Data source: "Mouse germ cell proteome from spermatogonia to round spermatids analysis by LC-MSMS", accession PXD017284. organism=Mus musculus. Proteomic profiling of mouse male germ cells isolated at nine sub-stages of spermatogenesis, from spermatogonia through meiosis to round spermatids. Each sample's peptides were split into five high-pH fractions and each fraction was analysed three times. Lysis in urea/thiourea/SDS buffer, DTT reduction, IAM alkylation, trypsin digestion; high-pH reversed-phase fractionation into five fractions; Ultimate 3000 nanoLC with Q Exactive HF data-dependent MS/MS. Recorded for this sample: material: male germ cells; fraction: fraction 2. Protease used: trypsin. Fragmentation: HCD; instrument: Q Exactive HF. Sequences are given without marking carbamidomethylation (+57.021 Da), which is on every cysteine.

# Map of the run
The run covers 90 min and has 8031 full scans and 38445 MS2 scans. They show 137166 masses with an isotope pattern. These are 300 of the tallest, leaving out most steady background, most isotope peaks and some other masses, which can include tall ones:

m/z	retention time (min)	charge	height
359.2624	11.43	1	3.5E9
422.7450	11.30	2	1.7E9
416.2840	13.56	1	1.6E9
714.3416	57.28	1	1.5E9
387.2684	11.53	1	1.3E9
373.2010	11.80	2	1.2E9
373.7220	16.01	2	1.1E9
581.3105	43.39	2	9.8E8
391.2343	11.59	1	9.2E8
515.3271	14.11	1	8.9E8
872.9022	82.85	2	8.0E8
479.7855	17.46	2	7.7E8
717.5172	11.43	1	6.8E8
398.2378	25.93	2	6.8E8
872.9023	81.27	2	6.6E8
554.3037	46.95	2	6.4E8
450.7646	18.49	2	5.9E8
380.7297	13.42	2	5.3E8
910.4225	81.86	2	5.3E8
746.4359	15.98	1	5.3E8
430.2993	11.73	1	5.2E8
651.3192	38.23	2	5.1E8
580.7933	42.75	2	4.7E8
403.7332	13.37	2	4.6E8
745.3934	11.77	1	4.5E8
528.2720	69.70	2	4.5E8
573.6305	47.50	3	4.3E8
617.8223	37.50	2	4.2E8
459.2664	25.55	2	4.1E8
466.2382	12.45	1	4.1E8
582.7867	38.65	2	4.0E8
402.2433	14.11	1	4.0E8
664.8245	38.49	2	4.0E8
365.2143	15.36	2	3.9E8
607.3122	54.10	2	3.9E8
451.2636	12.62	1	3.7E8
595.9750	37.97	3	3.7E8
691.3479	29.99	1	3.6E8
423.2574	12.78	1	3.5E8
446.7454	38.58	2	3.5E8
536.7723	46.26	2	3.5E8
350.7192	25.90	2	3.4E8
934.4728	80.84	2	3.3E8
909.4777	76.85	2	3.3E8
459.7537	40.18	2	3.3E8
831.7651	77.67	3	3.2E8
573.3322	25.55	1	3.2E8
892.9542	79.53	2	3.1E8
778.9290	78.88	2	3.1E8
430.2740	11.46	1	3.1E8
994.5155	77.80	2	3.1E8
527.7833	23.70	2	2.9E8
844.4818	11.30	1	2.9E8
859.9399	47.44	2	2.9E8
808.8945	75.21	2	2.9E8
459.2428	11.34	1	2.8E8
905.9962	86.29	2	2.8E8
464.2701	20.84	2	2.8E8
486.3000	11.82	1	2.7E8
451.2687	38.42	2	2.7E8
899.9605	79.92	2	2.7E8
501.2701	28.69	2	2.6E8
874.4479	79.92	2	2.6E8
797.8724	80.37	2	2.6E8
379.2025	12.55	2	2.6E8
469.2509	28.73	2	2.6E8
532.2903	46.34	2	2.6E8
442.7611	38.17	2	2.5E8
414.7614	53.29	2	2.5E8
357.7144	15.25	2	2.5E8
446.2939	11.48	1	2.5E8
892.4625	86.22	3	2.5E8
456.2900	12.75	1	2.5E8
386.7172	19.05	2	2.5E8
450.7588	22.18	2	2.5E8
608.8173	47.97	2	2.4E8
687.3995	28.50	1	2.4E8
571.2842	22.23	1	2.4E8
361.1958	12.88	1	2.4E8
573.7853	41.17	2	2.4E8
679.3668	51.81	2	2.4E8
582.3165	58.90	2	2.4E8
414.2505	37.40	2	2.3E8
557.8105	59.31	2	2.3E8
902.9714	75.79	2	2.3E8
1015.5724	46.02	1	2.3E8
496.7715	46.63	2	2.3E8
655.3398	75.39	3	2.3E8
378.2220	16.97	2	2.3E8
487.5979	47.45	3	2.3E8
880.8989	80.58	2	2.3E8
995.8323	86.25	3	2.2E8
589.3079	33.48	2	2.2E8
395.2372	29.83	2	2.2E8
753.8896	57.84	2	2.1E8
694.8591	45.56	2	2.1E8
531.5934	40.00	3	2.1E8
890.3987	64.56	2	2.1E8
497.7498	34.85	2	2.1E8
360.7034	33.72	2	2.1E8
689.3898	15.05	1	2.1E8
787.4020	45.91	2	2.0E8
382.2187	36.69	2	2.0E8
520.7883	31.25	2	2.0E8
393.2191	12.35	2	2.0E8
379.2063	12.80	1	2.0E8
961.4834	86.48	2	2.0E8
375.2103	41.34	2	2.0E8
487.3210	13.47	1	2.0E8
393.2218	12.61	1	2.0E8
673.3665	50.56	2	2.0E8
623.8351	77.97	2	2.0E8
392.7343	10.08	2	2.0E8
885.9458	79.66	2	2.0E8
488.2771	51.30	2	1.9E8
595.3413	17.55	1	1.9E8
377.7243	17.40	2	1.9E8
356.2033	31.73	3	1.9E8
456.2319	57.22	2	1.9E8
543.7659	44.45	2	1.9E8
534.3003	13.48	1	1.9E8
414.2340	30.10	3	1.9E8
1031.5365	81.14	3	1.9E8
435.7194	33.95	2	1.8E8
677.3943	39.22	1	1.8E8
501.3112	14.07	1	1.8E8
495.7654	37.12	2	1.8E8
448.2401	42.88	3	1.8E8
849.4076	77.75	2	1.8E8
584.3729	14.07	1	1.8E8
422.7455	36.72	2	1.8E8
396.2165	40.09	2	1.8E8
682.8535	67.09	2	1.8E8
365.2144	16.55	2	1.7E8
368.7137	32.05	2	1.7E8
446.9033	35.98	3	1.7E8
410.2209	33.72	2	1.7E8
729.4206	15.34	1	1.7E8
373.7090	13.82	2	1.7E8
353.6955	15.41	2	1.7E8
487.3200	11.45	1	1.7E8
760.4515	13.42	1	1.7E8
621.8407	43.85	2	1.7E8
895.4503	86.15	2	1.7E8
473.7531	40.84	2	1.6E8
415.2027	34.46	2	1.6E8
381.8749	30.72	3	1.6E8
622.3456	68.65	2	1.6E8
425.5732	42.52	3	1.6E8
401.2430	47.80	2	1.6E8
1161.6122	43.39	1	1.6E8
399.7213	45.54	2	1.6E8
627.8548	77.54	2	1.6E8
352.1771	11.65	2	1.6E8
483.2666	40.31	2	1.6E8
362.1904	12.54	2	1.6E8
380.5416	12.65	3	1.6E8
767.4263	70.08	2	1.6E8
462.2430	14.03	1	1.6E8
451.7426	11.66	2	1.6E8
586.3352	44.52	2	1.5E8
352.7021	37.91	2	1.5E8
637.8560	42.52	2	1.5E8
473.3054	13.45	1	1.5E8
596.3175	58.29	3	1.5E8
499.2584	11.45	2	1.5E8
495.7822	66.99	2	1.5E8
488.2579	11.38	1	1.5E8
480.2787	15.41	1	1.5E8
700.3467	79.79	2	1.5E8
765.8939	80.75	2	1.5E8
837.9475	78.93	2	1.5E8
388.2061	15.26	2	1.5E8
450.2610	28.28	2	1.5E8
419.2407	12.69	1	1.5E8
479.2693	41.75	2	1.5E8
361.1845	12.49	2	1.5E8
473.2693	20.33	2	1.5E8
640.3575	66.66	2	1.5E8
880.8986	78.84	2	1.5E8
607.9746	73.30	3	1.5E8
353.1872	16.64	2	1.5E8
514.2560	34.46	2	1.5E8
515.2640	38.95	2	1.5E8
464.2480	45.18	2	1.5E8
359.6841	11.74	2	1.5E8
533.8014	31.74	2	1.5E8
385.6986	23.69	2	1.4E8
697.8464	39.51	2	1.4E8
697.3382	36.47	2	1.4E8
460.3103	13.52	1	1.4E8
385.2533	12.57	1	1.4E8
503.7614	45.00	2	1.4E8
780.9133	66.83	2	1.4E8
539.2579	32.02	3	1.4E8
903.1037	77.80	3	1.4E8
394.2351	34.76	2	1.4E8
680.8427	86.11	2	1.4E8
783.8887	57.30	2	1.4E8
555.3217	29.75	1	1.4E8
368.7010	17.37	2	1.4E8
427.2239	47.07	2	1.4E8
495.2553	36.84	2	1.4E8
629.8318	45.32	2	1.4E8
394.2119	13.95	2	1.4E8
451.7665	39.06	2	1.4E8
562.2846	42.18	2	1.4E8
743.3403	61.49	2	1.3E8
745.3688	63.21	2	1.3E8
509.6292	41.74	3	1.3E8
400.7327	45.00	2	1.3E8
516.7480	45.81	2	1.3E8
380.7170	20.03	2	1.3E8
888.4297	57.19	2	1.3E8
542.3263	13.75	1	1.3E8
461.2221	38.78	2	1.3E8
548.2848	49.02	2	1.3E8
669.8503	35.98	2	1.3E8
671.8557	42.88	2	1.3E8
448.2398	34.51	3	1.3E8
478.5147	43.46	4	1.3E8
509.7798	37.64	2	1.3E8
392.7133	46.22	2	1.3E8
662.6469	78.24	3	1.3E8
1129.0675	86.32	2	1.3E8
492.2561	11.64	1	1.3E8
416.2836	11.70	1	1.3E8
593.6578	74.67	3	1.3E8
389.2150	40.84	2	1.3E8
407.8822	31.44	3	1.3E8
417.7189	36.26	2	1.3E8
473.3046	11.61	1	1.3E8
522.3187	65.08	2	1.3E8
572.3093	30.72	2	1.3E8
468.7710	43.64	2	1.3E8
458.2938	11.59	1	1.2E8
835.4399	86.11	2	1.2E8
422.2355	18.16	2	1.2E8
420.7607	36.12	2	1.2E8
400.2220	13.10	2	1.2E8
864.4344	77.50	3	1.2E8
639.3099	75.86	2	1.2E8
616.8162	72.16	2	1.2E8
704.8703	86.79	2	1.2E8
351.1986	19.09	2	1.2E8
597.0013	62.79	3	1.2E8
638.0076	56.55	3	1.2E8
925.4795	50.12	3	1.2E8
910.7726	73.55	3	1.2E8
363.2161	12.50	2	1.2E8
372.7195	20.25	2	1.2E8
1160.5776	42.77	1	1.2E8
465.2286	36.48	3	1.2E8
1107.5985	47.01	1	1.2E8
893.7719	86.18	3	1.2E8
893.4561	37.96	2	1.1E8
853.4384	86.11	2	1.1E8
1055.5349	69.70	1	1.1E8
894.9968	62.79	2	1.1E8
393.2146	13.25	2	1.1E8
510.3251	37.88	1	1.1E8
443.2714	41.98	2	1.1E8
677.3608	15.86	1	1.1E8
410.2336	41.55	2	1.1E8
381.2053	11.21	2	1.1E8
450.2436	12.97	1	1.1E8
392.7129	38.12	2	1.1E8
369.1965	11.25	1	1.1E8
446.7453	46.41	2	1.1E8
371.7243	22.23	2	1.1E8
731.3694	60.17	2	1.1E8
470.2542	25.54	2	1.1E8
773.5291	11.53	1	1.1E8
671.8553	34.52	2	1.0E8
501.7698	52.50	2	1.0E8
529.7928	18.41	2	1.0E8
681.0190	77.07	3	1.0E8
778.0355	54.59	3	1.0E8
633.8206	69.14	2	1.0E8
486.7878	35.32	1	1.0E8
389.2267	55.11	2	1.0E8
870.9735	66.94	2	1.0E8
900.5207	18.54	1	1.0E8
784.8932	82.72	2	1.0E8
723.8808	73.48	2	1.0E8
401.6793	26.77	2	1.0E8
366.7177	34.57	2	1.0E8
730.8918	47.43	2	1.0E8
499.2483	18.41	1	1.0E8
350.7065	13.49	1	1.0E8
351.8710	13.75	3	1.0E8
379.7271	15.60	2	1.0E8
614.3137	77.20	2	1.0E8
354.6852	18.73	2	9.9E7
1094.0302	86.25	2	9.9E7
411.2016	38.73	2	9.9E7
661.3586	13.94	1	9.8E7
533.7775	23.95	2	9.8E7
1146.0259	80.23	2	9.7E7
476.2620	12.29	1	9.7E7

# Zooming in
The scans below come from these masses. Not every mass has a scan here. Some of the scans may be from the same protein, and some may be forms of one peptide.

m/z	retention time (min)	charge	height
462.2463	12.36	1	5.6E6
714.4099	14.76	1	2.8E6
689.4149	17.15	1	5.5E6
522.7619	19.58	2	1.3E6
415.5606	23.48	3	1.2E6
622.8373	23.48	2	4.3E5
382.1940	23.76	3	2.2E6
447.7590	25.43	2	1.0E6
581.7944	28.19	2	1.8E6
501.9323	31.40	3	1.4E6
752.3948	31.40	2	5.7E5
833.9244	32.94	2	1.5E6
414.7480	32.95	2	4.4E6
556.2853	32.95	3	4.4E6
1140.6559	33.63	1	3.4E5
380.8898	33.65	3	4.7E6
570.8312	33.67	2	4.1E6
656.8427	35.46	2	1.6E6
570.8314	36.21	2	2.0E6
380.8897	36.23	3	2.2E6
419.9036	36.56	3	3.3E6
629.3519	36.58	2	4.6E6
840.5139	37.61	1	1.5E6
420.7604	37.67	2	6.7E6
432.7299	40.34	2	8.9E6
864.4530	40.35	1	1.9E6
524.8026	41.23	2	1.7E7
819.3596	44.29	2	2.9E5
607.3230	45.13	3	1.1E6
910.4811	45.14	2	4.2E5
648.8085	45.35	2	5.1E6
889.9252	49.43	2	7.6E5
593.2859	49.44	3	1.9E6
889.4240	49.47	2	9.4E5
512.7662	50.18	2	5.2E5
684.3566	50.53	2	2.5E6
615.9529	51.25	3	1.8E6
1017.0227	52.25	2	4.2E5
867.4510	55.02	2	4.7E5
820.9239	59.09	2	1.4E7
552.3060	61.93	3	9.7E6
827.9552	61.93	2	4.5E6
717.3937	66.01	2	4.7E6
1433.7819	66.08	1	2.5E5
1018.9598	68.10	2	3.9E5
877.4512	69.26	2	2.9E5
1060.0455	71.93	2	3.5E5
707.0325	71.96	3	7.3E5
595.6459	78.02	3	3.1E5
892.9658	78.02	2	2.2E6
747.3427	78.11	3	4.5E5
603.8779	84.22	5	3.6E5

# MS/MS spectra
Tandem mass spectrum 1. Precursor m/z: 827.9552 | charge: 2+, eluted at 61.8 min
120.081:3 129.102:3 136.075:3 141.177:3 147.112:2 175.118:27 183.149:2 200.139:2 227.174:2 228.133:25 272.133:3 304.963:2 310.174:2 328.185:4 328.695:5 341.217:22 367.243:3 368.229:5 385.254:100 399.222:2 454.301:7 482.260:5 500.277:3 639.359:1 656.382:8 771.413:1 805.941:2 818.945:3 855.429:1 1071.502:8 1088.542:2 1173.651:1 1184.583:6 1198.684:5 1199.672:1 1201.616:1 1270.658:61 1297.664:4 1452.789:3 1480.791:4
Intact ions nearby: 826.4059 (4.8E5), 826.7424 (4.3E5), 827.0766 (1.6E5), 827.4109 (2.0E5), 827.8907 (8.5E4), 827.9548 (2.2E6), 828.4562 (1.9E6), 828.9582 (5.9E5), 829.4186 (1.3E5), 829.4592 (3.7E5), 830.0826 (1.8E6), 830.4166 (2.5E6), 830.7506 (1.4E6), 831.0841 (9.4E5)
Rank 1: INIILSETDRDPLR (0.99)
Assignments: 175.118 (y1 +R), 385.254 (y3 +PL), 500.277 (y4 +D), 656.382 (y5 +R), 771.413 (y6 +D), 1201.616 (y10), 228.133 (b2 +IN), 341.217 (b3 +I), 454.301 (b4 +I), 1270.658 (b11), 1480.791 (b13 +PL), 367.243 (y3-H2O), 368.229 (y3-NH3), 639.359 (y5-NH3), 855.429 (y7-NH3), 1071.502 (y9-NH3), 1184.583 (y10-NH3), 1297.664 (y11-NH3), 200.139 (a2), 818.945 (precursor-H2O^2), 227.174 (int. II), 272.133 (int. DR)

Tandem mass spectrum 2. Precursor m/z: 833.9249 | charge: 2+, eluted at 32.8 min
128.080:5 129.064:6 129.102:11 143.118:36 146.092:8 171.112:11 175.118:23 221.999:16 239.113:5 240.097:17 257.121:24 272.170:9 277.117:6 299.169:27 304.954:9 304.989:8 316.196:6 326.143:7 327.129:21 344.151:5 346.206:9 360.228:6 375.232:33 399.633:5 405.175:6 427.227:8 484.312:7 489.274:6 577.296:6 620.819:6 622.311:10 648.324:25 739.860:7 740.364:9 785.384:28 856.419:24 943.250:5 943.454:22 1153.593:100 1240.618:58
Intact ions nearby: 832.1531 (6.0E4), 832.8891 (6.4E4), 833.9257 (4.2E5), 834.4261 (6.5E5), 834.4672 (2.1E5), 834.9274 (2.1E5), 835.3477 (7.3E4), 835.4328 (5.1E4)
Rank 1: AVQQSPLSAHSADSIR (0.99)
Assignments: 175.118 (y1 +R), 375.232 (y3 +SI), 648.324 (y6 +SAD), 785.384 (y7 +H), 856.419 (y8 +A), 943.454 (y9 +S), 1153.593 (y11 +PL), 577.296 (y11^2), 1240.618 (y12 +S), 620.819 (y12^2), 171.112 (b2 +AV), 299.169 (b3 +Q), 427.227 (b4 +Q), 739.860 (y14-H2O^2), 740.364 (y14-NH3^2), 143.118 (a2), 257.121 (int. QQ), 326.143 (int. QQS-H2O), 344.151 (int. QQS)

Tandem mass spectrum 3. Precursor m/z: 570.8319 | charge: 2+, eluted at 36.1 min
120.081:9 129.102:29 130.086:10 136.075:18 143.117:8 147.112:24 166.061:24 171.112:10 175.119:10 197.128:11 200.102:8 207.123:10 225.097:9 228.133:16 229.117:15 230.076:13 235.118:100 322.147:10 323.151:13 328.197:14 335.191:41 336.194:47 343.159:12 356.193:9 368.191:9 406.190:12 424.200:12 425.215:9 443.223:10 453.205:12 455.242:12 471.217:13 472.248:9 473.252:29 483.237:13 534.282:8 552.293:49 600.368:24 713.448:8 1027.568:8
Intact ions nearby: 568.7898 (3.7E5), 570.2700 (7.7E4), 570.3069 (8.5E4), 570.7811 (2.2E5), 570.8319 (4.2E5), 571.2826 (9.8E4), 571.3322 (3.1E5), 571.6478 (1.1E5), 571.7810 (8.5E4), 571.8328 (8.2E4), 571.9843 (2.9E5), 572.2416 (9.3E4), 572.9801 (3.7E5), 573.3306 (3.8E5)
Rank 1: IN[Deamidated]AQLPLKDK (0.85); other (0.15)
Assignments: 147.112 (y1 +K), 600.368 (y5), 713.448 (y6 +L), 1027.568 (y9 +N[Deamidated]AQ), 229.117 (b2 +IN[Deamidated]), 129.102 (y1-H2O), 130.086 (y1-NH3)

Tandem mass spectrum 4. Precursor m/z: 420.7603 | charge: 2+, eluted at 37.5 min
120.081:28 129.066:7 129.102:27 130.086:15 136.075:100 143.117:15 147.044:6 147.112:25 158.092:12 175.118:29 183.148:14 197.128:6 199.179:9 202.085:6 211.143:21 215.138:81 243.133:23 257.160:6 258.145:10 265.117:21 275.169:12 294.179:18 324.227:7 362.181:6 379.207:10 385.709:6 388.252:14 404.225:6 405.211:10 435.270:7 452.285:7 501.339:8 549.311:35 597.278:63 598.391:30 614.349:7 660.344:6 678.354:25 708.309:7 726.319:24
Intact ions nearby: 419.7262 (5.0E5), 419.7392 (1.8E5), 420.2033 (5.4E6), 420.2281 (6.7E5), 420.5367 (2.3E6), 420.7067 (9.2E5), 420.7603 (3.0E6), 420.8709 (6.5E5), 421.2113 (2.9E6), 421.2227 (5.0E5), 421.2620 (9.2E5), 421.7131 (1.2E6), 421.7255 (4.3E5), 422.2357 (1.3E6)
Rank 1: LEPLLQK (0.98)
Assignments: 147.112 (y1 +K), 275.169 (y2 +Q), 388.252 (y3 +L), 501.339 (y4 +L), 598.391 (y5 +P), 243.133 (b2 +LE), 129.102 (y1-H2O), 130.086 (y1-NH3), 257.160 (y2-H2O), 258.145 (y2-NH3), 215.138 (a2), 324.227 (int. PLL), 452.285 (int. PLLQ)

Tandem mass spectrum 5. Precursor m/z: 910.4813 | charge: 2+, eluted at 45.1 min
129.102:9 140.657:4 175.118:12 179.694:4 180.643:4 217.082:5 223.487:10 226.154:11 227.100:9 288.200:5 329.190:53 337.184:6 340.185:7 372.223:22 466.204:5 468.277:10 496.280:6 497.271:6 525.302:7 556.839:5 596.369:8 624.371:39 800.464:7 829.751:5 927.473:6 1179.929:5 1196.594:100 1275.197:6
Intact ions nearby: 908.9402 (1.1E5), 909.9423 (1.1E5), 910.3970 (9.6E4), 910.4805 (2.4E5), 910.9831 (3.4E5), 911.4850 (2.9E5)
Rank 1: KPELGVPGAATAGGGLDGPR (0.90)
Assignments: 175.118 (y1 +R), 329.190 (y3 +GP), 1196.594 (y14), 226.154 (b2 +KP), 468.277 (b4 +EL), 525.302 (b5 +G), 624.371 (b6 +V), 337.184 (b3-H2O), 596.369 (a6), 227.100 (int. PE), 340.185 (int. PEL)

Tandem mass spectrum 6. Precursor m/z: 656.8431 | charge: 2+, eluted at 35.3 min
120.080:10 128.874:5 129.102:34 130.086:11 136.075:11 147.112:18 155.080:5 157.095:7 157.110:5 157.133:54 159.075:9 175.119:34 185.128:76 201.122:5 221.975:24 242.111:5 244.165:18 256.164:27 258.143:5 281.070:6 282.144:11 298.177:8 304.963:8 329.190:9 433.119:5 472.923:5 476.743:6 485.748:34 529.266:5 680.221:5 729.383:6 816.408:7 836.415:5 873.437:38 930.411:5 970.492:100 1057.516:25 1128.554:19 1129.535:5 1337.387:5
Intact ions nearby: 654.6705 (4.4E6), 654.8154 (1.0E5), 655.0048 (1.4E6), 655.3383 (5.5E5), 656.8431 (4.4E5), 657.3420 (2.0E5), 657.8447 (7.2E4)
Rank 1: ALASPGSSEALGPR (0.99)
Assignments: 175.119 (y1 +R), 329.190 (y3 +GP), 729.383 (y7), 816.408 (y8 +S), 873.437 (y9 +G), 970.492 (y10 +P), 485.748 (y10^2), 1057.516 (y11 +S), 529.266 (y11^2), 1128.554 (y12 +A), 185.128 (b2 +AL), 256.164 (b3 +A), 476.743 (y10-H2O^2), 157.133 (a2), 155.080 (int. PG), 159.075 (int. AS), 242.111 (int. SPG)

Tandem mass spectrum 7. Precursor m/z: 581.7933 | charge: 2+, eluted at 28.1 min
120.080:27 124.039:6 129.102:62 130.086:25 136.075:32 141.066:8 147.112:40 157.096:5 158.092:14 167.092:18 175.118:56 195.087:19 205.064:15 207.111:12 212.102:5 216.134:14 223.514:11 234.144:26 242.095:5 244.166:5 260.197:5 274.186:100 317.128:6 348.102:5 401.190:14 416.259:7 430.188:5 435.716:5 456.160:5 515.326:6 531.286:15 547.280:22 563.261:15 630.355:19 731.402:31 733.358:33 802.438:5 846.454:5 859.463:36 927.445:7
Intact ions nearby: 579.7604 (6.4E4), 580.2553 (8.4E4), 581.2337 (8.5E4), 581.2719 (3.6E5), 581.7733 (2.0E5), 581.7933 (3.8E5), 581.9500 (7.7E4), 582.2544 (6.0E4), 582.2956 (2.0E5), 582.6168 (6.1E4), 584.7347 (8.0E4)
Rank 1: VGM[Oxidation]GATVDIQR (0.99)
Assignments: 175.118 (y1 +R), 416.259 (y3 +IQ), 531.286 (y4 +D), 630.355 (y5 +V), 731.402 (y6 +T), 802.438 (y7 +A), 859.463 (y8 +G), 157.096 (b2 +VG), 158.092 (y1-NH3), 129.102 (a2)

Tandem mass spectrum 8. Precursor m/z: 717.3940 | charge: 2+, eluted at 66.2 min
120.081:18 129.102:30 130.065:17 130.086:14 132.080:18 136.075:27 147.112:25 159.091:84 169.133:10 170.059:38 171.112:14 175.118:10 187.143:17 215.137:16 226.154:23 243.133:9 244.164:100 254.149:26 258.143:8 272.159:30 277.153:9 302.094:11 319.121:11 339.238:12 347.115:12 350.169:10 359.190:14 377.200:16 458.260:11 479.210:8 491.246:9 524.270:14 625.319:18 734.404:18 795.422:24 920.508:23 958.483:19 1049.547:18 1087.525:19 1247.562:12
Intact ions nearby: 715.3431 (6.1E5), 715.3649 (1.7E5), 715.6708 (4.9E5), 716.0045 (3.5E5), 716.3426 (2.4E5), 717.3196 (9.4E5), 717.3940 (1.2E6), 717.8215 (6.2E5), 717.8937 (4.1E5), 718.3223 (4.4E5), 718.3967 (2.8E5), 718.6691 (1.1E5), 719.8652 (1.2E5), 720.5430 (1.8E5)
Rank 1: LGTLESVYIVDPK (0.99)
Assignments: 147.112 (y1 +K), 244.164 (y2 +P), 359.190 (y3 +D), 458.260 (y4 +V), 734.404 (y6 +YI), 920.508 (y8 +SV), 1049.547 (y9 +E), 171.112 (b2 +LG), 272.159 (b3 +T), 129.102 (y1-H2O), 130.086 (y1-NH3), 226.154 (y2-H2O), 254.149 (b3-H2O), 350.169 (int. SVY), 479.210 (int. ESVY), 491.246 (int. YIVD), 136.075 (immonium Y)
Likely also present: WCEYGLTFTEK/2 at m/z 717.32, with 347.115 (b2), 377.200 (y3), 524.270 (y4), 625.319 (y5), 795.422 (y7), 958.483 (y8), 1087.525 (y9), 1247.562 (y10)

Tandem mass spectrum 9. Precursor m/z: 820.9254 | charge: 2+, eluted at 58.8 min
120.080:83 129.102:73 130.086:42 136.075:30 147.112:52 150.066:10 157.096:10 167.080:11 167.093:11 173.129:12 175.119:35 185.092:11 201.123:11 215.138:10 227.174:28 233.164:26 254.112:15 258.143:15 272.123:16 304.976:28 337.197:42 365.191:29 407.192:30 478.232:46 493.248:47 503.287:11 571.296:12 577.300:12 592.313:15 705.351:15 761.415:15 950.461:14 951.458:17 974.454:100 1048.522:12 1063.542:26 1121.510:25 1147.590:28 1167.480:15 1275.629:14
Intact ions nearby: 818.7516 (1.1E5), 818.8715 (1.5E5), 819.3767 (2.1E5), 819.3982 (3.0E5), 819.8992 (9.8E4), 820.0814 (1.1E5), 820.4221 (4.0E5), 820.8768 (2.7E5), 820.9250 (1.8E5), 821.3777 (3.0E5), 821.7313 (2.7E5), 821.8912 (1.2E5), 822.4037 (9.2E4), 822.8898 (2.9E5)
Rank 1: no confident match

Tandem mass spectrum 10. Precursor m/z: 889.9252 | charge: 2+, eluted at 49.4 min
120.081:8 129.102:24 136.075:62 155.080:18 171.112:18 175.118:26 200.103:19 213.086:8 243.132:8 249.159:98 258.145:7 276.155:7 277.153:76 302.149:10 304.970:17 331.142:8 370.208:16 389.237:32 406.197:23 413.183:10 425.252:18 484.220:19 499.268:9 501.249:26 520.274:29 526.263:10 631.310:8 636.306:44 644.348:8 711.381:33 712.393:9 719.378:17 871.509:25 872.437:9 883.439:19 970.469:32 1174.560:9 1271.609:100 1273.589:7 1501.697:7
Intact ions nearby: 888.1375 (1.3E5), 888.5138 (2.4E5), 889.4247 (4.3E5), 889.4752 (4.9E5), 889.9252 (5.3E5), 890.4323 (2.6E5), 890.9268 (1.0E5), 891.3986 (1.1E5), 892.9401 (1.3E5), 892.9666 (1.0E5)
Rank 1: YLETPGFSGDGAHALSR via the M+1 peak (0.99)
Assignments: 175.118 (y1 +R), 711.381 (y7), 883.439 (y9 +GD), 970.469 (y10 +S), 1174.560 (y12 +GF), 1271.609 (y13 +P), 636.306 (y13^2), 1501.697 (y15 +ET), 277.153 (b2 +YL), 406.197 (b3 +E), 249.159 (a2), 155.080 (int. PG), 243.132 (int. LE), 302.149 (int. PGF), 120.081 (immonium F), 136.075 (immonium Y)

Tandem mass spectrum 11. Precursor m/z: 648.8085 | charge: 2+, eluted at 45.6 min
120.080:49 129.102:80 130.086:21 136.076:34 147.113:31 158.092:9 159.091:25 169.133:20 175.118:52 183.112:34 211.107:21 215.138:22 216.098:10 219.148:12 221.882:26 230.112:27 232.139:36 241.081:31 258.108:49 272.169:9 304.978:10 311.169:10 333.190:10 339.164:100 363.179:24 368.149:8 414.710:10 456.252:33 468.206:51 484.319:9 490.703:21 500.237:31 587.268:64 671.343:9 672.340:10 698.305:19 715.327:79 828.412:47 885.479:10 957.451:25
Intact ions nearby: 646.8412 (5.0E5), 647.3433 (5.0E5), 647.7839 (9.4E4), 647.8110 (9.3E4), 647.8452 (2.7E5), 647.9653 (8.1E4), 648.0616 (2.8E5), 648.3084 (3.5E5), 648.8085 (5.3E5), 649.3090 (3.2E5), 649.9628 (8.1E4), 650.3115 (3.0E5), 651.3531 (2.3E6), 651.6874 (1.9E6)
Rank 1: unassigned

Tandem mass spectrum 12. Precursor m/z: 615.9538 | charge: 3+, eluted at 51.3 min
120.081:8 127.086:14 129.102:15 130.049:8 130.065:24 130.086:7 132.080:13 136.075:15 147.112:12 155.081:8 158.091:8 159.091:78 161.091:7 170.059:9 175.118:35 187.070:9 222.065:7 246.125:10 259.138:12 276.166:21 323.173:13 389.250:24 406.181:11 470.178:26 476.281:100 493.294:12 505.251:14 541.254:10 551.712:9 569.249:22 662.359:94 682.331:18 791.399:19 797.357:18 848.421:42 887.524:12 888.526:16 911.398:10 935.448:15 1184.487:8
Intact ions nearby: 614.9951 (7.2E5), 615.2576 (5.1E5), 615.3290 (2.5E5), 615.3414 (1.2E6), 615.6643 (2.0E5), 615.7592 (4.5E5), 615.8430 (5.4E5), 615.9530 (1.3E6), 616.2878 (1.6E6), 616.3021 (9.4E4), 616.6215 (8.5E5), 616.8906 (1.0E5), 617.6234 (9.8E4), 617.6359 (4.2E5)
Rank 1: M[Oxidation]ANHVLDNSGEWSLTR (0.99)
Assignments: 175.118 (y1 +R), 276.166 (y2 +T), 389.250 (y3 +L), 476.281 (y4 +S), 662.359 (y5 +W), 791.399 (y6 +E), 848.421 (y7 +G), 935.448 (y8 +S), 505.251 (y13^3), 470.178 (b4), 569.249 (b5 +V), 682.331 (b6 +L), 797.357 (b7 +D), 911.398 (b8 +N), 1184.487 (b11 +SGE), 158.091 (y1-NH3), 259.138 (y2-NH3), 323.173 (y5-NH3^2), 155.081 (b2-CH4SO), 406.181 (b4-CH4SO), 541.254 (a5), 187.070 (int. GE), 159.091 (immonium W)

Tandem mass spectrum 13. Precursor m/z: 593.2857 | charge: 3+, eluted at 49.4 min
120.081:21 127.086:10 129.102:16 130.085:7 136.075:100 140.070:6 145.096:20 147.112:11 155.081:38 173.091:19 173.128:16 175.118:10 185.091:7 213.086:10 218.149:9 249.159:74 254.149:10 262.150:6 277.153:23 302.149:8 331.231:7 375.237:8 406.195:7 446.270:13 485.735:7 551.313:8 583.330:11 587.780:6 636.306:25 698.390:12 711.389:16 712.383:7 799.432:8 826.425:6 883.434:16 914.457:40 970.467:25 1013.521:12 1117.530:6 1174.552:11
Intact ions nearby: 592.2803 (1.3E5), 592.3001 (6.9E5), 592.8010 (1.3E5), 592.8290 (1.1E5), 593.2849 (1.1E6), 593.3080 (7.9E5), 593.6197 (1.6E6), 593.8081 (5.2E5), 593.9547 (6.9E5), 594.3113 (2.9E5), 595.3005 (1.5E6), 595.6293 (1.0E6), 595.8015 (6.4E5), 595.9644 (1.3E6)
Rank 1: YLETPGFSGDGAHALSR (0.99)
Assignments: 175.118 (y1 +R), 262.150 (y2 +S), 375.237 (y3 +L), 446.270 (y4 +A), 583.330 (y5 +H), 711.389 (y7 +GA), 883.434 (y9 +GD), 970.467 (y10 +S), 485.735 (y10^2), 1117.530 (y11 +F), 1174.552 (y12 +G), 587.780 (y12^2), 636.306 (y13^2 +P), 277.153 (b2 +YL), 406.195 (b3 +E), 249.159 (a2), 127.086 (int. PG-CO), 155.081 (int. PG), 302.149 (int. PGF), 120.081 (immonium F), 136.075 (immonium Y)

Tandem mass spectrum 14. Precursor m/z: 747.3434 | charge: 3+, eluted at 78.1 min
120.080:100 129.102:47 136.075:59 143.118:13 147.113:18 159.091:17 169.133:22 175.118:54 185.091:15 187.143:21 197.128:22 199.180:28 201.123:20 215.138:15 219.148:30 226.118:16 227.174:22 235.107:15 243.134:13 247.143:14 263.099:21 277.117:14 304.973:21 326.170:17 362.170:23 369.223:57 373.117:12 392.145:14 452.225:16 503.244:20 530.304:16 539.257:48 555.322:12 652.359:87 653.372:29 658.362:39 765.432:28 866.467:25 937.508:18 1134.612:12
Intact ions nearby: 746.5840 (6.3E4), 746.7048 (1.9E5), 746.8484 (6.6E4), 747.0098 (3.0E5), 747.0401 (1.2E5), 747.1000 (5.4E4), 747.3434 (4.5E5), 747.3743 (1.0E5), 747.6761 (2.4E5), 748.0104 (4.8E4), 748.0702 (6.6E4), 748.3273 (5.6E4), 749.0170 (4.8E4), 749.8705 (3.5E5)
Rank 1: VFDFEVSSEDM[Oxidation]ATLLSYNR via the M+1 peak (0.90)
Assignments: 175.118 (y1 +R), 452.225 (y3 +YN), 539.257 (y4 +S), 866.467 (y7 +TLL), 937.508 (y8 +A), 247.143 (b2 +VF), 362.170 (b3 +D), 219.148 (a2), 392.145 (int. DFE), 120.080 (immonium F), 136.075 (immonium Y)

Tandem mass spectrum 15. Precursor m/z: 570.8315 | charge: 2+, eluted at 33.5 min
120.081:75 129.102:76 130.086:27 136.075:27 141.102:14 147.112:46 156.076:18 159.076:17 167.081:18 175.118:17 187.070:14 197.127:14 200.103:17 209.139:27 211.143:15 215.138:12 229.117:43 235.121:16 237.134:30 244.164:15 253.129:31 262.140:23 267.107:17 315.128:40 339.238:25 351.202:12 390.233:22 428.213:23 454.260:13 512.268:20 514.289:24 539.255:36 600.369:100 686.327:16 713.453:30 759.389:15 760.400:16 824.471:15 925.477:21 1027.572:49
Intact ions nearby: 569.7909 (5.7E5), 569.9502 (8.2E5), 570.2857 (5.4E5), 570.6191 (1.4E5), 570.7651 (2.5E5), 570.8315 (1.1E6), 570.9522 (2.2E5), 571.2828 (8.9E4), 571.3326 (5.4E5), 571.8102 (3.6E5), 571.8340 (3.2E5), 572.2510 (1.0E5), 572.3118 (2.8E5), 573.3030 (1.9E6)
Same precursor as scan 3, but 3 min earlier. Recurring here: scan 3's b2, y1, y5, y6 and y9.
Rank 1: IN[Deamidated]AQLPLKDK (0.99)
Assignments: 147.112 (y1 +K), 262.140 (y2 +D), 390.233 (y3 +K), 600.369 (y5 +PL), 713.453 (y6 +L), 1027.572 (y9 +N[Deamidated]AQ), 514.289 (y9^2), 229.117 (b2 +IN[Deamidated]), 428.213 (b4 +AQ), 129.102 (y1-H2O), 130.086 (y1-NH3), 315.128 (int. N[Deamidated]AQ), 339.238 (int. PLK)

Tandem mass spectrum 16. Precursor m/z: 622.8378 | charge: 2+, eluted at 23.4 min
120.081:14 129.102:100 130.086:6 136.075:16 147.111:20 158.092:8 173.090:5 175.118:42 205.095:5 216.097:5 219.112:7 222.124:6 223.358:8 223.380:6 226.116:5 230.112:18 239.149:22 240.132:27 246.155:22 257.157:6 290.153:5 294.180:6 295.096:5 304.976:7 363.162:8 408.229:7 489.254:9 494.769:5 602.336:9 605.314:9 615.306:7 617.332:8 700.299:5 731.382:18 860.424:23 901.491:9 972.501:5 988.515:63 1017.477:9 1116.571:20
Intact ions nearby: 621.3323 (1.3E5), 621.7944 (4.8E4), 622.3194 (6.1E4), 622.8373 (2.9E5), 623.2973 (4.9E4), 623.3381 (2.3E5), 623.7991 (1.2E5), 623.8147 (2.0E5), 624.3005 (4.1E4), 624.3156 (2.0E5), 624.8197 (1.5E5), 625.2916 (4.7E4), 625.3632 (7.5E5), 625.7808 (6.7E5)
Rank 1: KQKEELWQR (0.99)
Assignments: 175.118 (y1 +R), 489.254 (y3 +WQ), 602.336 (y4 +L), 731.382 (y5 +E), 860.424 (y6 +E), 988.515 (y7 +K), 494.769 (y7^2), 1116.571 (y8 +Q), 257.157 (b2 +KQ), 158.092 (y1-NH3), 239.149 (b2-H2O), 240.132 (b2-NH3)

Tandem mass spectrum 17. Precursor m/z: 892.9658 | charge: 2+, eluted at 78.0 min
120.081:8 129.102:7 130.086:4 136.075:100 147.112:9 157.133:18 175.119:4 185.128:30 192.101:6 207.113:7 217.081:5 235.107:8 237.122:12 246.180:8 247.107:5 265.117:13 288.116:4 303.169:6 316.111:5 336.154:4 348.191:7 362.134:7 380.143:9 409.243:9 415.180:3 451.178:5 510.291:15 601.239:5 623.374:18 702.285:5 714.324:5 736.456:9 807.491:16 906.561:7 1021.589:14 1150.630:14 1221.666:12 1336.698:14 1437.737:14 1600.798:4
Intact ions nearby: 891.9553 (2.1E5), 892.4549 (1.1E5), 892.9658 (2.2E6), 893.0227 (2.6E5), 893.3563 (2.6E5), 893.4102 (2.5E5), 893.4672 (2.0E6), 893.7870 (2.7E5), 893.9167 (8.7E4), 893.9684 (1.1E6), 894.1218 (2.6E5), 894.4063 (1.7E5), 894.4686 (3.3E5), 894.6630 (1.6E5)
Rank 1: IAYTDAEDVAILTYVK (0.99)
Assignments: 147.112 (y1 +K), 246.180 (y2 +V), 409.243 (y3 +Y), 510.291 (y4 +T), 623.374 (y5 +L), 736.456 (y6 +I), 807.491 (y7 +A), 906.561 (y8 +V), 1021.589 (y9 +D), 1150.630 (y10 +E), 1221.666 (y11 +A), 1336.698 (y12 +D), 1437.737 (y13 +T), 1600.798 (y14 +Y), 185.128 (b2 +IA), 348.191 (b3 +Y), 129.102 (y1-H2O), 130.086 (y1-NH3), 157.133 (a2), 207.113 (int. AY-CO), 217.081 (int. TD), 235.107 (int. AY), 237.122 (int. YT-CO), 247.107 (int. YT-H2O), 265.117 (int. YT), 288.116 (int. TDA), 316.111 (int. DAE), 336.154 (int. AYT), 362.134 (int. YTD-H2O), 380.143 (int. YTD), 415.180 (int. AEDV), 451.178 (int. AYTD), 136.075 (immonium Y)

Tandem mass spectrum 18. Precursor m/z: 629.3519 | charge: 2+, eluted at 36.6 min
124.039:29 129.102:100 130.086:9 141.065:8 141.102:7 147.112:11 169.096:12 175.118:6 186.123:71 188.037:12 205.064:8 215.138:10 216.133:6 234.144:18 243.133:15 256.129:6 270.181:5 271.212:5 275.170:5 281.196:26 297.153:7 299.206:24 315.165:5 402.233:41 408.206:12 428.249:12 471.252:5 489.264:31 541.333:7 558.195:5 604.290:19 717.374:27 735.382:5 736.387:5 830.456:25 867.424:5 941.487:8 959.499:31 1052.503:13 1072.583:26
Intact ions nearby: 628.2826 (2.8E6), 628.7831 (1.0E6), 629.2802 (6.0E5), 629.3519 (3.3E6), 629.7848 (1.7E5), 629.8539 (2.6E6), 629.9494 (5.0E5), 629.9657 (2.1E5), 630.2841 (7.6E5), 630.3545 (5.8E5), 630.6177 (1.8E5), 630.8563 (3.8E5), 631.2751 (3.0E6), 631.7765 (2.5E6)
Rank 1: GKIEILDSPASK (0.99)
Assignments: 147.112 (y1 +K), 234.144 (y2 +S), 402.233 (y4 +PA), 489.264 (y5 +S), 604.290 (y6 +D), 717.374 (y7 +L), 830.456 (y8 +I), 959.499 (y9 +E), 1072.583 (y10 +I), 186.123 (b2 +GK), 299.206 (b3 +I), 428.249 (b4 +E), 541.333 (b5 +I), 129.102 (y1-H2O), 130.086 (y1-NH3), 216.133 (y2-H2O), 471.252 (y5-H2O), 941.487 (y9-H2O), 169.096 (b2-NH3), 281.196 (b3-H2O), 271.212 (a3), 215.138 (int. IE-CO), 243.133 (int. IE), 256.129 (int. SPA)

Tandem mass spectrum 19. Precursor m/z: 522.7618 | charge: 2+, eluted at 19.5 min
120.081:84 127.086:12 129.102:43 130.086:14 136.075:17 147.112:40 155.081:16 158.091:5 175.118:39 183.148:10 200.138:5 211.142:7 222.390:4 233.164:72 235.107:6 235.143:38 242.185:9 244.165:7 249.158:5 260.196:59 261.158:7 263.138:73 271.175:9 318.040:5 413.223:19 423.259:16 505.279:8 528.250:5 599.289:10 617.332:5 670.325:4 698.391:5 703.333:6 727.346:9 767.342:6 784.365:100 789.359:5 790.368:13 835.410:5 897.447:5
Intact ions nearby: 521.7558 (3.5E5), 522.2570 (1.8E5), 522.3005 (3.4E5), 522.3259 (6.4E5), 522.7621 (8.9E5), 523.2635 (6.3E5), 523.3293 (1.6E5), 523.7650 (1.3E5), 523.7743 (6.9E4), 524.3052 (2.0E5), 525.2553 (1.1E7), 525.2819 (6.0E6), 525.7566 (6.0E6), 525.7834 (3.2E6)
Rank 1: FIGGAADTHR (0.99)
Assignments: 175.118 (y1 +R), 413.223 (y3 +TH), 528.250 (y4 +D), 599.289 (y5 +A), 670.325 (y6 +A), 727.346 (y7 +G), 784.365 (y8 +G), 897.447 (y9 +I), 261.158 (b2 +FI), 158.091 (y1-NH3), 767.342 (y8-NH3), 233.164 (a2), 120.081 (immonium F)

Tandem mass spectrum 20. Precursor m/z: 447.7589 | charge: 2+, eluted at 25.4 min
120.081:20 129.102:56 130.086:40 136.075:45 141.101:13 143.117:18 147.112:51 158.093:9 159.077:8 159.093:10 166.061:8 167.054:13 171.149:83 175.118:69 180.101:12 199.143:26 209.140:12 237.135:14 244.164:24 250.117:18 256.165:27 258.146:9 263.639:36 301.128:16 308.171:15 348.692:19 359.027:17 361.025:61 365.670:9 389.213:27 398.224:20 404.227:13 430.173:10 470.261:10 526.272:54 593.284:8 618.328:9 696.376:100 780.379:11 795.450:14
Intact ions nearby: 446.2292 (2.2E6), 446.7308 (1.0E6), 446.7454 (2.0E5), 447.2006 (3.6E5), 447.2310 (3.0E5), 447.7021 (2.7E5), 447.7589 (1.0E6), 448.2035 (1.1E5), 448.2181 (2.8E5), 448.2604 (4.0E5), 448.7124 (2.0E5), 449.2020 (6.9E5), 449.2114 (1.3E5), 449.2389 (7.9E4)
Rank 1: VVGIHVDR (0.99)
Assignments: 175.118 (y1 +R), 389.213 (y3 +VD), 526.272 (y4 +H), 263.639 (y4^2), 696.376 (y6 +GI), 348.692 (y6^2), 795.450 (y7 +V), 398.224 (y7^2), 199.143 (b2 +VV), 256.165 (b3 +G), 158.093 (y1-NH3), 171.149 (a2), 209.140 (int. HV-CO), 237.135 (int. HV), 308.171 (int. GIH)

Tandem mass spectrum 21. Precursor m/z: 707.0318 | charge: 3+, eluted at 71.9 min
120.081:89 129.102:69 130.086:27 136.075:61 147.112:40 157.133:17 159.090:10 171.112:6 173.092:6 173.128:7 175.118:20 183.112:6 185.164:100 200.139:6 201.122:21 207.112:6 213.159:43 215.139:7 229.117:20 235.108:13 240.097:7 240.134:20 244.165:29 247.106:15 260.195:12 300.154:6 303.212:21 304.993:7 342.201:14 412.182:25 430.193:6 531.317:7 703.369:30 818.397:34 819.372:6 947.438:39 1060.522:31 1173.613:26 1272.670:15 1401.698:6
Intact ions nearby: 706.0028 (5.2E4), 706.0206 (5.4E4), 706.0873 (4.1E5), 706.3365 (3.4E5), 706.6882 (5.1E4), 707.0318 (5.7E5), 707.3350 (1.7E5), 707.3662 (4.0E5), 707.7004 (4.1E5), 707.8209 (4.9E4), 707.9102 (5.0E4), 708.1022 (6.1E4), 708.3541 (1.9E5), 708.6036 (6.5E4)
Rank 1: IVEAFGTEVLLEN[Deamidated]GDIDRK (0.99)
Assignments: 147.112 (y1 +K), 303.212 (y2 +R), 531.317 (y4 +ID), 703.369 (y6 +GD), 818.397 (y7 +N[Deamidated]), 947.438 (y8 +E), 1060.522 (y9 +L), 1173.613 (y10 +L), 1272.670 (y11 +V), 213.159 (b2 +IV), 342.201 (b3 +E), 129.102 (y1-H2O), 130.086 (y1-NH3), 185.164 (a2), 201.122 (int. VE-CO), 229.117 (int. VE), 300.154 (int. VEA), 120.081 (immonium F)

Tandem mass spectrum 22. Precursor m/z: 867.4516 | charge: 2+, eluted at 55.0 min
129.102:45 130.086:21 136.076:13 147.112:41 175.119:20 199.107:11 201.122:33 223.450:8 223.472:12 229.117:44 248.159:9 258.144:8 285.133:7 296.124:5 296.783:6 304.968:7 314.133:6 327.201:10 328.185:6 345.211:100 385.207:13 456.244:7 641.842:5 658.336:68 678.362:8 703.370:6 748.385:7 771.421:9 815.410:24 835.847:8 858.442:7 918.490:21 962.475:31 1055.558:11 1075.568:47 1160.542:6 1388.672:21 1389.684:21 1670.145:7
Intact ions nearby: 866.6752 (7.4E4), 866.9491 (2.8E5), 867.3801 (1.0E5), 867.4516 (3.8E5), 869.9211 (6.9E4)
Rank 1: DLVGVGHHFLPSEPTK via the M+1 peak (0.99)
Assignments: 147.112 (y1 +K), 248.159 (y2 +T), 345.211 (y3 +P), 658.336 (y6 +PSE), 771.421 (y7 +L), 918.490 (y8 +F), 1055.558 (y9 +H), 703.370 (y13^2), 229.117 (b2 +DL), 328.185 (b3 +V), 385.207 (b4 +G), 678.362 (b7 +VGH), 815.410 (b8 +H), 962.475 (b9 +F), 1075.568 (b10 +L), 1388.672 (b13 +PSE), 129.102 (y1-H2O), 130.086 (y1-NH3), 327.201 (y3-H2O), 456.244 (y4-H2O), 201.122 (a2), 858.442 (precursor-NH3^2), 199.107 (int. PT), 285.133 (int. HF), 296.124 (int. PSE-H2O), 314.133 (int. PSE), 1389.684 (b13 13C)

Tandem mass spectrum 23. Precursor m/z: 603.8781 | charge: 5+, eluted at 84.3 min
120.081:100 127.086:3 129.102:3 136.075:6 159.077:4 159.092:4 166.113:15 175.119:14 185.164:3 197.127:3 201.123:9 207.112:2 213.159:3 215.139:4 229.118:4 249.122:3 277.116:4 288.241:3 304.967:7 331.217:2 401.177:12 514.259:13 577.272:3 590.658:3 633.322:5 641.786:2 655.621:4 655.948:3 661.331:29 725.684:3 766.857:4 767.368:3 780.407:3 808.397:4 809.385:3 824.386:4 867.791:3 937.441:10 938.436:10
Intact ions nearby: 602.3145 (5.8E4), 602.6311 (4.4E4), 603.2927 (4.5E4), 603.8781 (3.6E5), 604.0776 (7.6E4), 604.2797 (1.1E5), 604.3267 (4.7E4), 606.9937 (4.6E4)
Rank 1: ERDLFFELDAMDHLESFIAECDRR via the M+1 peak (0.99)
Assignments: 175.119 (y1 +R), 331.217 (y2 +R), 166.113 (y2^2), 577.272 (y9^2), 641.786 (y10^2 +E), 766.857 (y12^2 +HL), 824.386 (y13^2 +D), 655.621 (y16^3 +DAM), 401.177 (b3 +ERD), 514.259 (b4 +L), 661.331 (b5 +F), 808.397 (b6 +F), 937.441 (b7 +E), 249.122 (b4-NH3^2), 780.407 (a6), 201.123 (int. DL-CO), 229.118 (int. DL), 277.116 (int. FE), 120.081 (immonium F), 938.436 (b7 13C)

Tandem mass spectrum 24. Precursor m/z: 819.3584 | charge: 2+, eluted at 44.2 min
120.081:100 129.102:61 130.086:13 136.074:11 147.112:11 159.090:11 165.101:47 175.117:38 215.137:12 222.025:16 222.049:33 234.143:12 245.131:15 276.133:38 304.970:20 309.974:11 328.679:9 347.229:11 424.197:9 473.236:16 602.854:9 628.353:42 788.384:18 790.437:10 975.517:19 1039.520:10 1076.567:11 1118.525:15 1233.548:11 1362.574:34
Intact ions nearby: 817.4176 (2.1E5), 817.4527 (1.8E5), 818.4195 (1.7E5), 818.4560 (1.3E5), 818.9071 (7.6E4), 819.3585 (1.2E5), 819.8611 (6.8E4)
Rank 1: FQEDGSWCPMRPK (0.99)
Assignments: 147.112 (y1 +K), 628.353 (y5), 788.384 (y6 +C), 1118.525 (y9 +GSW), 1233.548 (y10 +D), 1362.574 (y11 +E), 276.133 (b2 +FQ), 129.102 (y1-H2O), 130.086 (y1-NH3), 120.081 (immonium F), 159.090 (immonium W)

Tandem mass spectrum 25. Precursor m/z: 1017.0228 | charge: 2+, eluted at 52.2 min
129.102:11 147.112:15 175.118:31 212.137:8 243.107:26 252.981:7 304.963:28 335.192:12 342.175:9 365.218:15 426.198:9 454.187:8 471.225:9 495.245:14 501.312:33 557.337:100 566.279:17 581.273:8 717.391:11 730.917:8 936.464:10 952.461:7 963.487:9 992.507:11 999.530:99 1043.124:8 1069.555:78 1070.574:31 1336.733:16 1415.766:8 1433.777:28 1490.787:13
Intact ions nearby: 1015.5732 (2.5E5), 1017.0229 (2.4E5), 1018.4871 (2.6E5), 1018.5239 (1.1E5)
Rank 1: QTSGPAGPPGLPATQDPATLR via the M+1 peak (0.90)
Assignments: 175.118 (y1 +R), 557.337 (y5), 1069.555 (y10), 1336.733 (y13 +PGL), 1433.777 (y14 +P), 717.391 (y14^2), 1490.787 (y15 +G), 471.225 (b5), 963.487 (b11), 1415.766 (y14-H2O), 454.187 (b5-NH3), 581.273 (b7-H2O), 365.218 (int. PPGL)

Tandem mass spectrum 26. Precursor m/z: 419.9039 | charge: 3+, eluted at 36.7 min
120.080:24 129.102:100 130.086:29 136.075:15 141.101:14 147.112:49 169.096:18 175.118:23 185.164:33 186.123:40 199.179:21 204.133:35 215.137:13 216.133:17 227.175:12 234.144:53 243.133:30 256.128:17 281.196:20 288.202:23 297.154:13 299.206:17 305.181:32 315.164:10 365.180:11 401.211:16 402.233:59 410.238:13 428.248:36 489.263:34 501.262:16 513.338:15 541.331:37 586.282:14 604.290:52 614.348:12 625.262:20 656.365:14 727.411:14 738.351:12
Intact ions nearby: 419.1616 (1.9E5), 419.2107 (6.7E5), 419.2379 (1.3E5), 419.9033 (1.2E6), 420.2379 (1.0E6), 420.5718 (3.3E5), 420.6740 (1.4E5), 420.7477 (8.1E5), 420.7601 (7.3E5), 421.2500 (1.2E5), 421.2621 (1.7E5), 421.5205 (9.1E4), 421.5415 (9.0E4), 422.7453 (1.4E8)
Same neutral mass as scan 18, at another charge and at about the same time. Shared peaks include that scan's b3, b4, b5, y1, y2, y4, y5 and y6.
Rank 1: GKIEILDSPASK (0.99)
Assignments: 147.112 (y1 +K), 234.144 (y2 +S), 305.181 (y3 +A), 402.233 (y4 +P), 489.263 (y5 +S), 604.290 (y6 +D), 186.123 (b2 +GK), 299.206 (b3 +I), 428.248 (b4 +E), 541.331 (b5 +I), 129.102 (y1-H2O), 130.086 (y1-NH3), 216.133 (y2-H2O), 586.282 (y6-H2O), 169.096 (b2-NH3), 281.196 (b3-H2O), 141.101 (b3-H2O^2), 410.238 (b4-H2O), 513.338 (a5), 199.179 (int. IL-CO), 215.137 (int. IE-CO), 227.175 (int. IL), 243.133 (int. IE), 256.128 (int. SPA)

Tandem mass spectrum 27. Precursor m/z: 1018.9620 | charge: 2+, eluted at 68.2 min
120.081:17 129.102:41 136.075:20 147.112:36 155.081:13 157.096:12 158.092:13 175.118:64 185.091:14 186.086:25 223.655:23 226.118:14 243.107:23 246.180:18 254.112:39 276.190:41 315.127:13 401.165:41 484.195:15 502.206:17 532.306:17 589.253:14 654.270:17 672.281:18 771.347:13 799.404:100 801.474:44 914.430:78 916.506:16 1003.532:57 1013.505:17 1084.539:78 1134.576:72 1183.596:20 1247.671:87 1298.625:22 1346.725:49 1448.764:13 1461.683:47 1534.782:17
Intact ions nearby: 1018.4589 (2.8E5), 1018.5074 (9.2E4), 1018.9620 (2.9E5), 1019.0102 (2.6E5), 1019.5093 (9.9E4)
Rank 1: unidentified

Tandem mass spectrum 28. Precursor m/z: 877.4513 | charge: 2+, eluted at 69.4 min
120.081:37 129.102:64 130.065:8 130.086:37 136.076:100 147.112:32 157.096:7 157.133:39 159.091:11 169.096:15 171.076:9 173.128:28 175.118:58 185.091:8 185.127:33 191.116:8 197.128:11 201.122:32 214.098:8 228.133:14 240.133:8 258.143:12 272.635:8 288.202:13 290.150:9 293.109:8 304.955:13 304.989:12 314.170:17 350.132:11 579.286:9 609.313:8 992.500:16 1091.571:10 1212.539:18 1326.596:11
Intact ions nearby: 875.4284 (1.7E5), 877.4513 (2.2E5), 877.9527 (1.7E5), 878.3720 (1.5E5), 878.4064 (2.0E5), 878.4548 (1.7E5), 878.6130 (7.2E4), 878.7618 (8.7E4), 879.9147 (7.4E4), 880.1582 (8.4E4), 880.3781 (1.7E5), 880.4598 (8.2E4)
Rank 1: no peptide assigned

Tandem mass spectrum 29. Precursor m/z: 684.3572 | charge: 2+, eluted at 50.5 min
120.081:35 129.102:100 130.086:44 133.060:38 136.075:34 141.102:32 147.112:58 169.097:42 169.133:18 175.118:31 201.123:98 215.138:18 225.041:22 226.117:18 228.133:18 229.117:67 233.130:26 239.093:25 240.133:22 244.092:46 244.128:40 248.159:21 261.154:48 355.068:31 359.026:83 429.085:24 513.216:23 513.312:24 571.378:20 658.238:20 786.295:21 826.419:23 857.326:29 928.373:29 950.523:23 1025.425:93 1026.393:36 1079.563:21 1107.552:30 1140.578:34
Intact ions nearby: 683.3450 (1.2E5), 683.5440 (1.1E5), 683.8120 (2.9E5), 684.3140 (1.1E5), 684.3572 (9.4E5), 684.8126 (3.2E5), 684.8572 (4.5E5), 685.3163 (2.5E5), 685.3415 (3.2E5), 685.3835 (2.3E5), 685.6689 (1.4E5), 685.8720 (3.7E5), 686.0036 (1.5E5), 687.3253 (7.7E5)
Rank 1: DQFDYKPILTK (0.50); other (0.50)
Assignments: 147.112 (y1 +K), 248.159 (y2 +T), 571.378 (y5 +PIL), 244.092 (b2 +DQ), 129.102 (y1-H2O), 130.086 (y1-NH3), 120.081 (immonium F), 136.075 (immonium Y)

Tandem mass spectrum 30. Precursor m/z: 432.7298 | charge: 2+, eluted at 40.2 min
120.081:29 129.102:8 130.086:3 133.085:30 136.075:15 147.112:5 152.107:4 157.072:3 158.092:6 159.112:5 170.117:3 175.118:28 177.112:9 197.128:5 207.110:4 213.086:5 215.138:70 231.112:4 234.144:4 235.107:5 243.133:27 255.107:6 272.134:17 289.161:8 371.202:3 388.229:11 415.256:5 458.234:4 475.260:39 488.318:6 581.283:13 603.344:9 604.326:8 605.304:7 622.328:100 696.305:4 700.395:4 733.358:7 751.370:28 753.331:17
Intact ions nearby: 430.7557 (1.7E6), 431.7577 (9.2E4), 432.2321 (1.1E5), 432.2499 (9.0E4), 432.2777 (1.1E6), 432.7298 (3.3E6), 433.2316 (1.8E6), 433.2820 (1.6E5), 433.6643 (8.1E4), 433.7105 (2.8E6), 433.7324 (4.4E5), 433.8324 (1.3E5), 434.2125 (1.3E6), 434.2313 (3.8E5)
Rank 1: LEFSVNR (0.99)
Assignments: 175.118 (y1 +R), 289.161 (y2 +N), 388.229 (y3 +V), 475.260 (y4 +S), 622.328 (y5 +F), 751.370 (y6 +E), 243.133 (b2 +LE), 158.092 (y1-NH3), 272.134 (y2-NH3), 371.202 (y3-NH3), 458.234 (y4-NH3), 605.304 (y5-NH3), 733.358 (y6-H2O), 215.138 (a2), 207.110 (int. FS-CO), 235.107 (int. FS), 120.081 (immonium F)

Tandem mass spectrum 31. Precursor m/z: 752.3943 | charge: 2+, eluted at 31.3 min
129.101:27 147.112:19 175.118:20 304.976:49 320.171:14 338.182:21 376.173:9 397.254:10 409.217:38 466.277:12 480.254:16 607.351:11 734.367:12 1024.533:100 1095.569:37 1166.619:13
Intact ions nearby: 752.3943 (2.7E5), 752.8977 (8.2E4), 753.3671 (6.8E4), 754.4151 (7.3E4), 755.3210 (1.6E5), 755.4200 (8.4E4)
Rank 1: LSHAAPAPSTEGLPR (0.90)
Assignments: 175.118 (y1 +R), 1024.533 (y10), 1095.569 (y11 +A), 1166.619 (y12 +A), 338.182 (b3 +LSH), 409.217 (b4 +A), 480.254 (b5 +A), 320.171 (b3-H2O)

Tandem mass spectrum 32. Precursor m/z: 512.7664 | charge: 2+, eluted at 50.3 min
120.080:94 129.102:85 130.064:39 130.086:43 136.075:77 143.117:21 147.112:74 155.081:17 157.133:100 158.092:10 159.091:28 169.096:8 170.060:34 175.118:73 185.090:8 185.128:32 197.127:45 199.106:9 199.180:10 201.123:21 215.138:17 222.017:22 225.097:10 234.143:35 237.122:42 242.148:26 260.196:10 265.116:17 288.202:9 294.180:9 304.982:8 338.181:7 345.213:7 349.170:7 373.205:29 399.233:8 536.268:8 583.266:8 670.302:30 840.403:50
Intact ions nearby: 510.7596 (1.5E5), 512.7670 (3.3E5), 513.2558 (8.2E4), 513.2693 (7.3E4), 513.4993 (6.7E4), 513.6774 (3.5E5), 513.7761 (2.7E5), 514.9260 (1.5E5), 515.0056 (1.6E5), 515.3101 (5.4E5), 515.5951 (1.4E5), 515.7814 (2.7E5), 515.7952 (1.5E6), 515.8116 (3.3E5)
Rank 1: AIGLSSFDSK (0.99)
Assignments: 147.112 (y1 +K), 234.143 (y2 +S), 349.170 (y3 +D), 583.266 (y5 +SF), 670.302 (y6 +S), 840.403 (y8 +GL), 185.128 (b2 +AI), 242.148 (b3 +G), 129.102 (y1-H2O), 130.086 (y1-NH3), 157.133 (a2), 201.123 (int. LS), 120.080 (immonium F)

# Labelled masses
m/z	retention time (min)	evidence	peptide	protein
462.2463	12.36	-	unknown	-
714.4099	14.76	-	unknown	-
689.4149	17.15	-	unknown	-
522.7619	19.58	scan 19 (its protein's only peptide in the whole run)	FIGGAADTHR	Glrx2 (rests on one peptide)
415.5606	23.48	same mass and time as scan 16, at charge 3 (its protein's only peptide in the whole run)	KQKEELWQR	Ncapg2 (rests on one peptide)
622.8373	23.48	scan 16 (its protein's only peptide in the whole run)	KQKEELWQR	Ncapg2 (rests on one peptide)
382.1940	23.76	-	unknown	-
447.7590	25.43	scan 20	VVGIHVDR	Mcam
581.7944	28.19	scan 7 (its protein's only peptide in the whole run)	VGM[Oxidation]GATVDIQR	Ubac2 (rests on one peptide)
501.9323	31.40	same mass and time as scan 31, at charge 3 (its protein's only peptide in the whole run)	LSHAAPAPSTEGLPR	Sapcd2 (rests on one peptide)
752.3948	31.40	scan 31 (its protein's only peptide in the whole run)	LSHAAPAPSTEGLPR	Sapcd2 (rests on one peptide)
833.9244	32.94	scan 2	AVQQSPLSAHSADSIR	Pnma5
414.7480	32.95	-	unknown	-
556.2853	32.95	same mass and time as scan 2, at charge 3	AVQQSPLSAHSADSIR	Pnma5
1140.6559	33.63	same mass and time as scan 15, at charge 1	IN[Deamidated]AQLPLKDK	Dcakd
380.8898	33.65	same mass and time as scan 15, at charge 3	IN[Deamidated]AQLPLKDK	Dcakd
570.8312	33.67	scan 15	IN[Deamidated]AQLPLKDK	Dcakd
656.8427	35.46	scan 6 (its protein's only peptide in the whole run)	ALASPGSSEALGPR	Zglp1 (rests on one peptide)
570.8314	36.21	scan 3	IN[Deamidated]AQLPLKDK	Dcakd
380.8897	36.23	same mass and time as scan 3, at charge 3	IN[Deamidated]AQLPLKDK	Dcakd
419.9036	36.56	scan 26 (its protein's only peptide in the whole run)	GKIEILDSPASK	Nopchap1 (rests on one peptide)
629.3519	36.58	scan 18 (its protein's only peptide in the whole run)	GKIEILDSPASK	Nopchap1 (rests on one peptide)
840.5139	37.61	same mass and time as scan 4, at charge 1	LEPLLQK	Pnma5 (or a close relative)
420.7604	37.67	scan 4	LEPLLQK	Pnma5 (or a close relative)
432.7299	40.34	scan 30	LEFSVNR	Nif3l1
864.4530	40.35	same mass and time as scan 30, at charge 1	LEFSVNR	Nif3l1
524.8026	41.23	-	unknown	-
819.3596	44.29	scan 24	FQEDGSWCPMRPK	Pias2
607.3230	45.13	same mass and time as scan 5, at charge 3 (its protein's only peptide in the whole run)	KPELGVPGAATAGGGLDGPR	Pan3 (rests on one peptide)
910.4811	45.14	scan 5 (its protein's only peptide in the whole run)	KPELGVPGAATAGGGLDGPR	Pan3 (rests on one peptide)
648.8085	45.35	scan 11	unknown	-
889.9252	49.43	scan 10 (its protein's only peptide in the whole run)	YLETPGFSGDGAHALSR via the M+1 peak	Vcpkmt (rests on one peptide)
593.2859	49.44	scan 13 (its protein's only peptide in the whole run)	YLETPGFSGDGAHALSR	Vcpkmt (rests on one peptide)
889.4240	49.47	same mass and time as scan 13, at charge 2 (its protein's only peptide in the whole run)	YLETPGFSGDGAHALSR	Vcpkmt (rests on one peptide)
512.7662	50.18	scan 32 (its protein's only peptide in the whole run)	AIGLSSFDSK	Tulp3 (rests on one peptide)
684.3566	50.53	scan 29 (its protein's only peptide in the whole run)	DQFDYKPILTK (uncertain)	Cep44, if the peptide is right (rests on one peptide)
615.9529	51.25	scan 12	M[Oxidation]ANHVLDNSGEWSLTR	Dcakd
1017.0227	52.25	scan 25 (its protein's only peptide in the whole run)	QTSGPAGPPGLPATQDPATLR via the M+1 peak	Plekhh3 (rests on one peptide)
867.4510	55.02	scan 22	DLVGVGHHFLPSEPTK via the M+1 peak	Phc2
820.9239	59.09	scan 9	unknown	-
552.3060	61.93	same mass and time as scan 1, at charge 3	INIILSETDRDPLR	Nif3l1
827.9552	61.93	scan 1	INIILSETDRDPLR	Nif3l1
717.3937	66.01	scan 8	LGTLESVYIVDPK	Cyp11a1
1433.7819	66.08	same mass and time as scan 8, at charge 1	LGTLESVYIVDPK	Cyp11a1
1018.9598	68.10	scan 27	unknown	-
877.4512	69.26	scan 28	unknown	-
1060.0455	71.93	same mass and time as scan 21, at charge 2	IVEAFGTEVLLEN[Deamidated]GDIDRK	Dcakd
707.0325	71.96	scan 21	IVEAFGTEVLLEN[Deamidated]GDIDRK	Dcakd
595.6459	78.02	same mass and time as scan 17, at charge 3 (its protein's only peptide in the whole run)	IAYTDAEDVAILTYVK	Terf2ip (rests on one peptide)
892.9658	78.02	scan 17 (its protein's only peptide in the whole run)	IAYTDAEDVAILTYVK	Terf2ip (rests on one peptide)
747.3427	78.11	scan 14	VFDFEVSSEDM[Oxidation]ATLLSYNR via the M+1 peak	Akr1b1
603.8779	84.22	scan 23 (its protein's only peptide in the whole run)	ERDLFFELDAMDHLESFIAECDRR via the M+1 peak	Luc7l (rests on one peptide)

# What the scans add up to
- Scans 1 and 30: 2 peptides of NIF3-like protein 1 (Nif3l1, Q9EQ80). These scans cover residues 168-174 and 361-374 of its 376 residues.
- Scans 2 and 4: 2 peptides of Paraneoplastic antigen-like protein 5 (Pnma5, Q5DTT8). These scans cover residues 267-289 of its 618 residues. 1 of the peptides could also come from a close relative.
- Scans 3, 12, 15 and 21: 3 peptides of Dephospho-CoA kinase domain-containing protein (Dcakd, Q8BHC4). These scans cover residues 49-67, 159-168 and 171-186 of its 231 residues.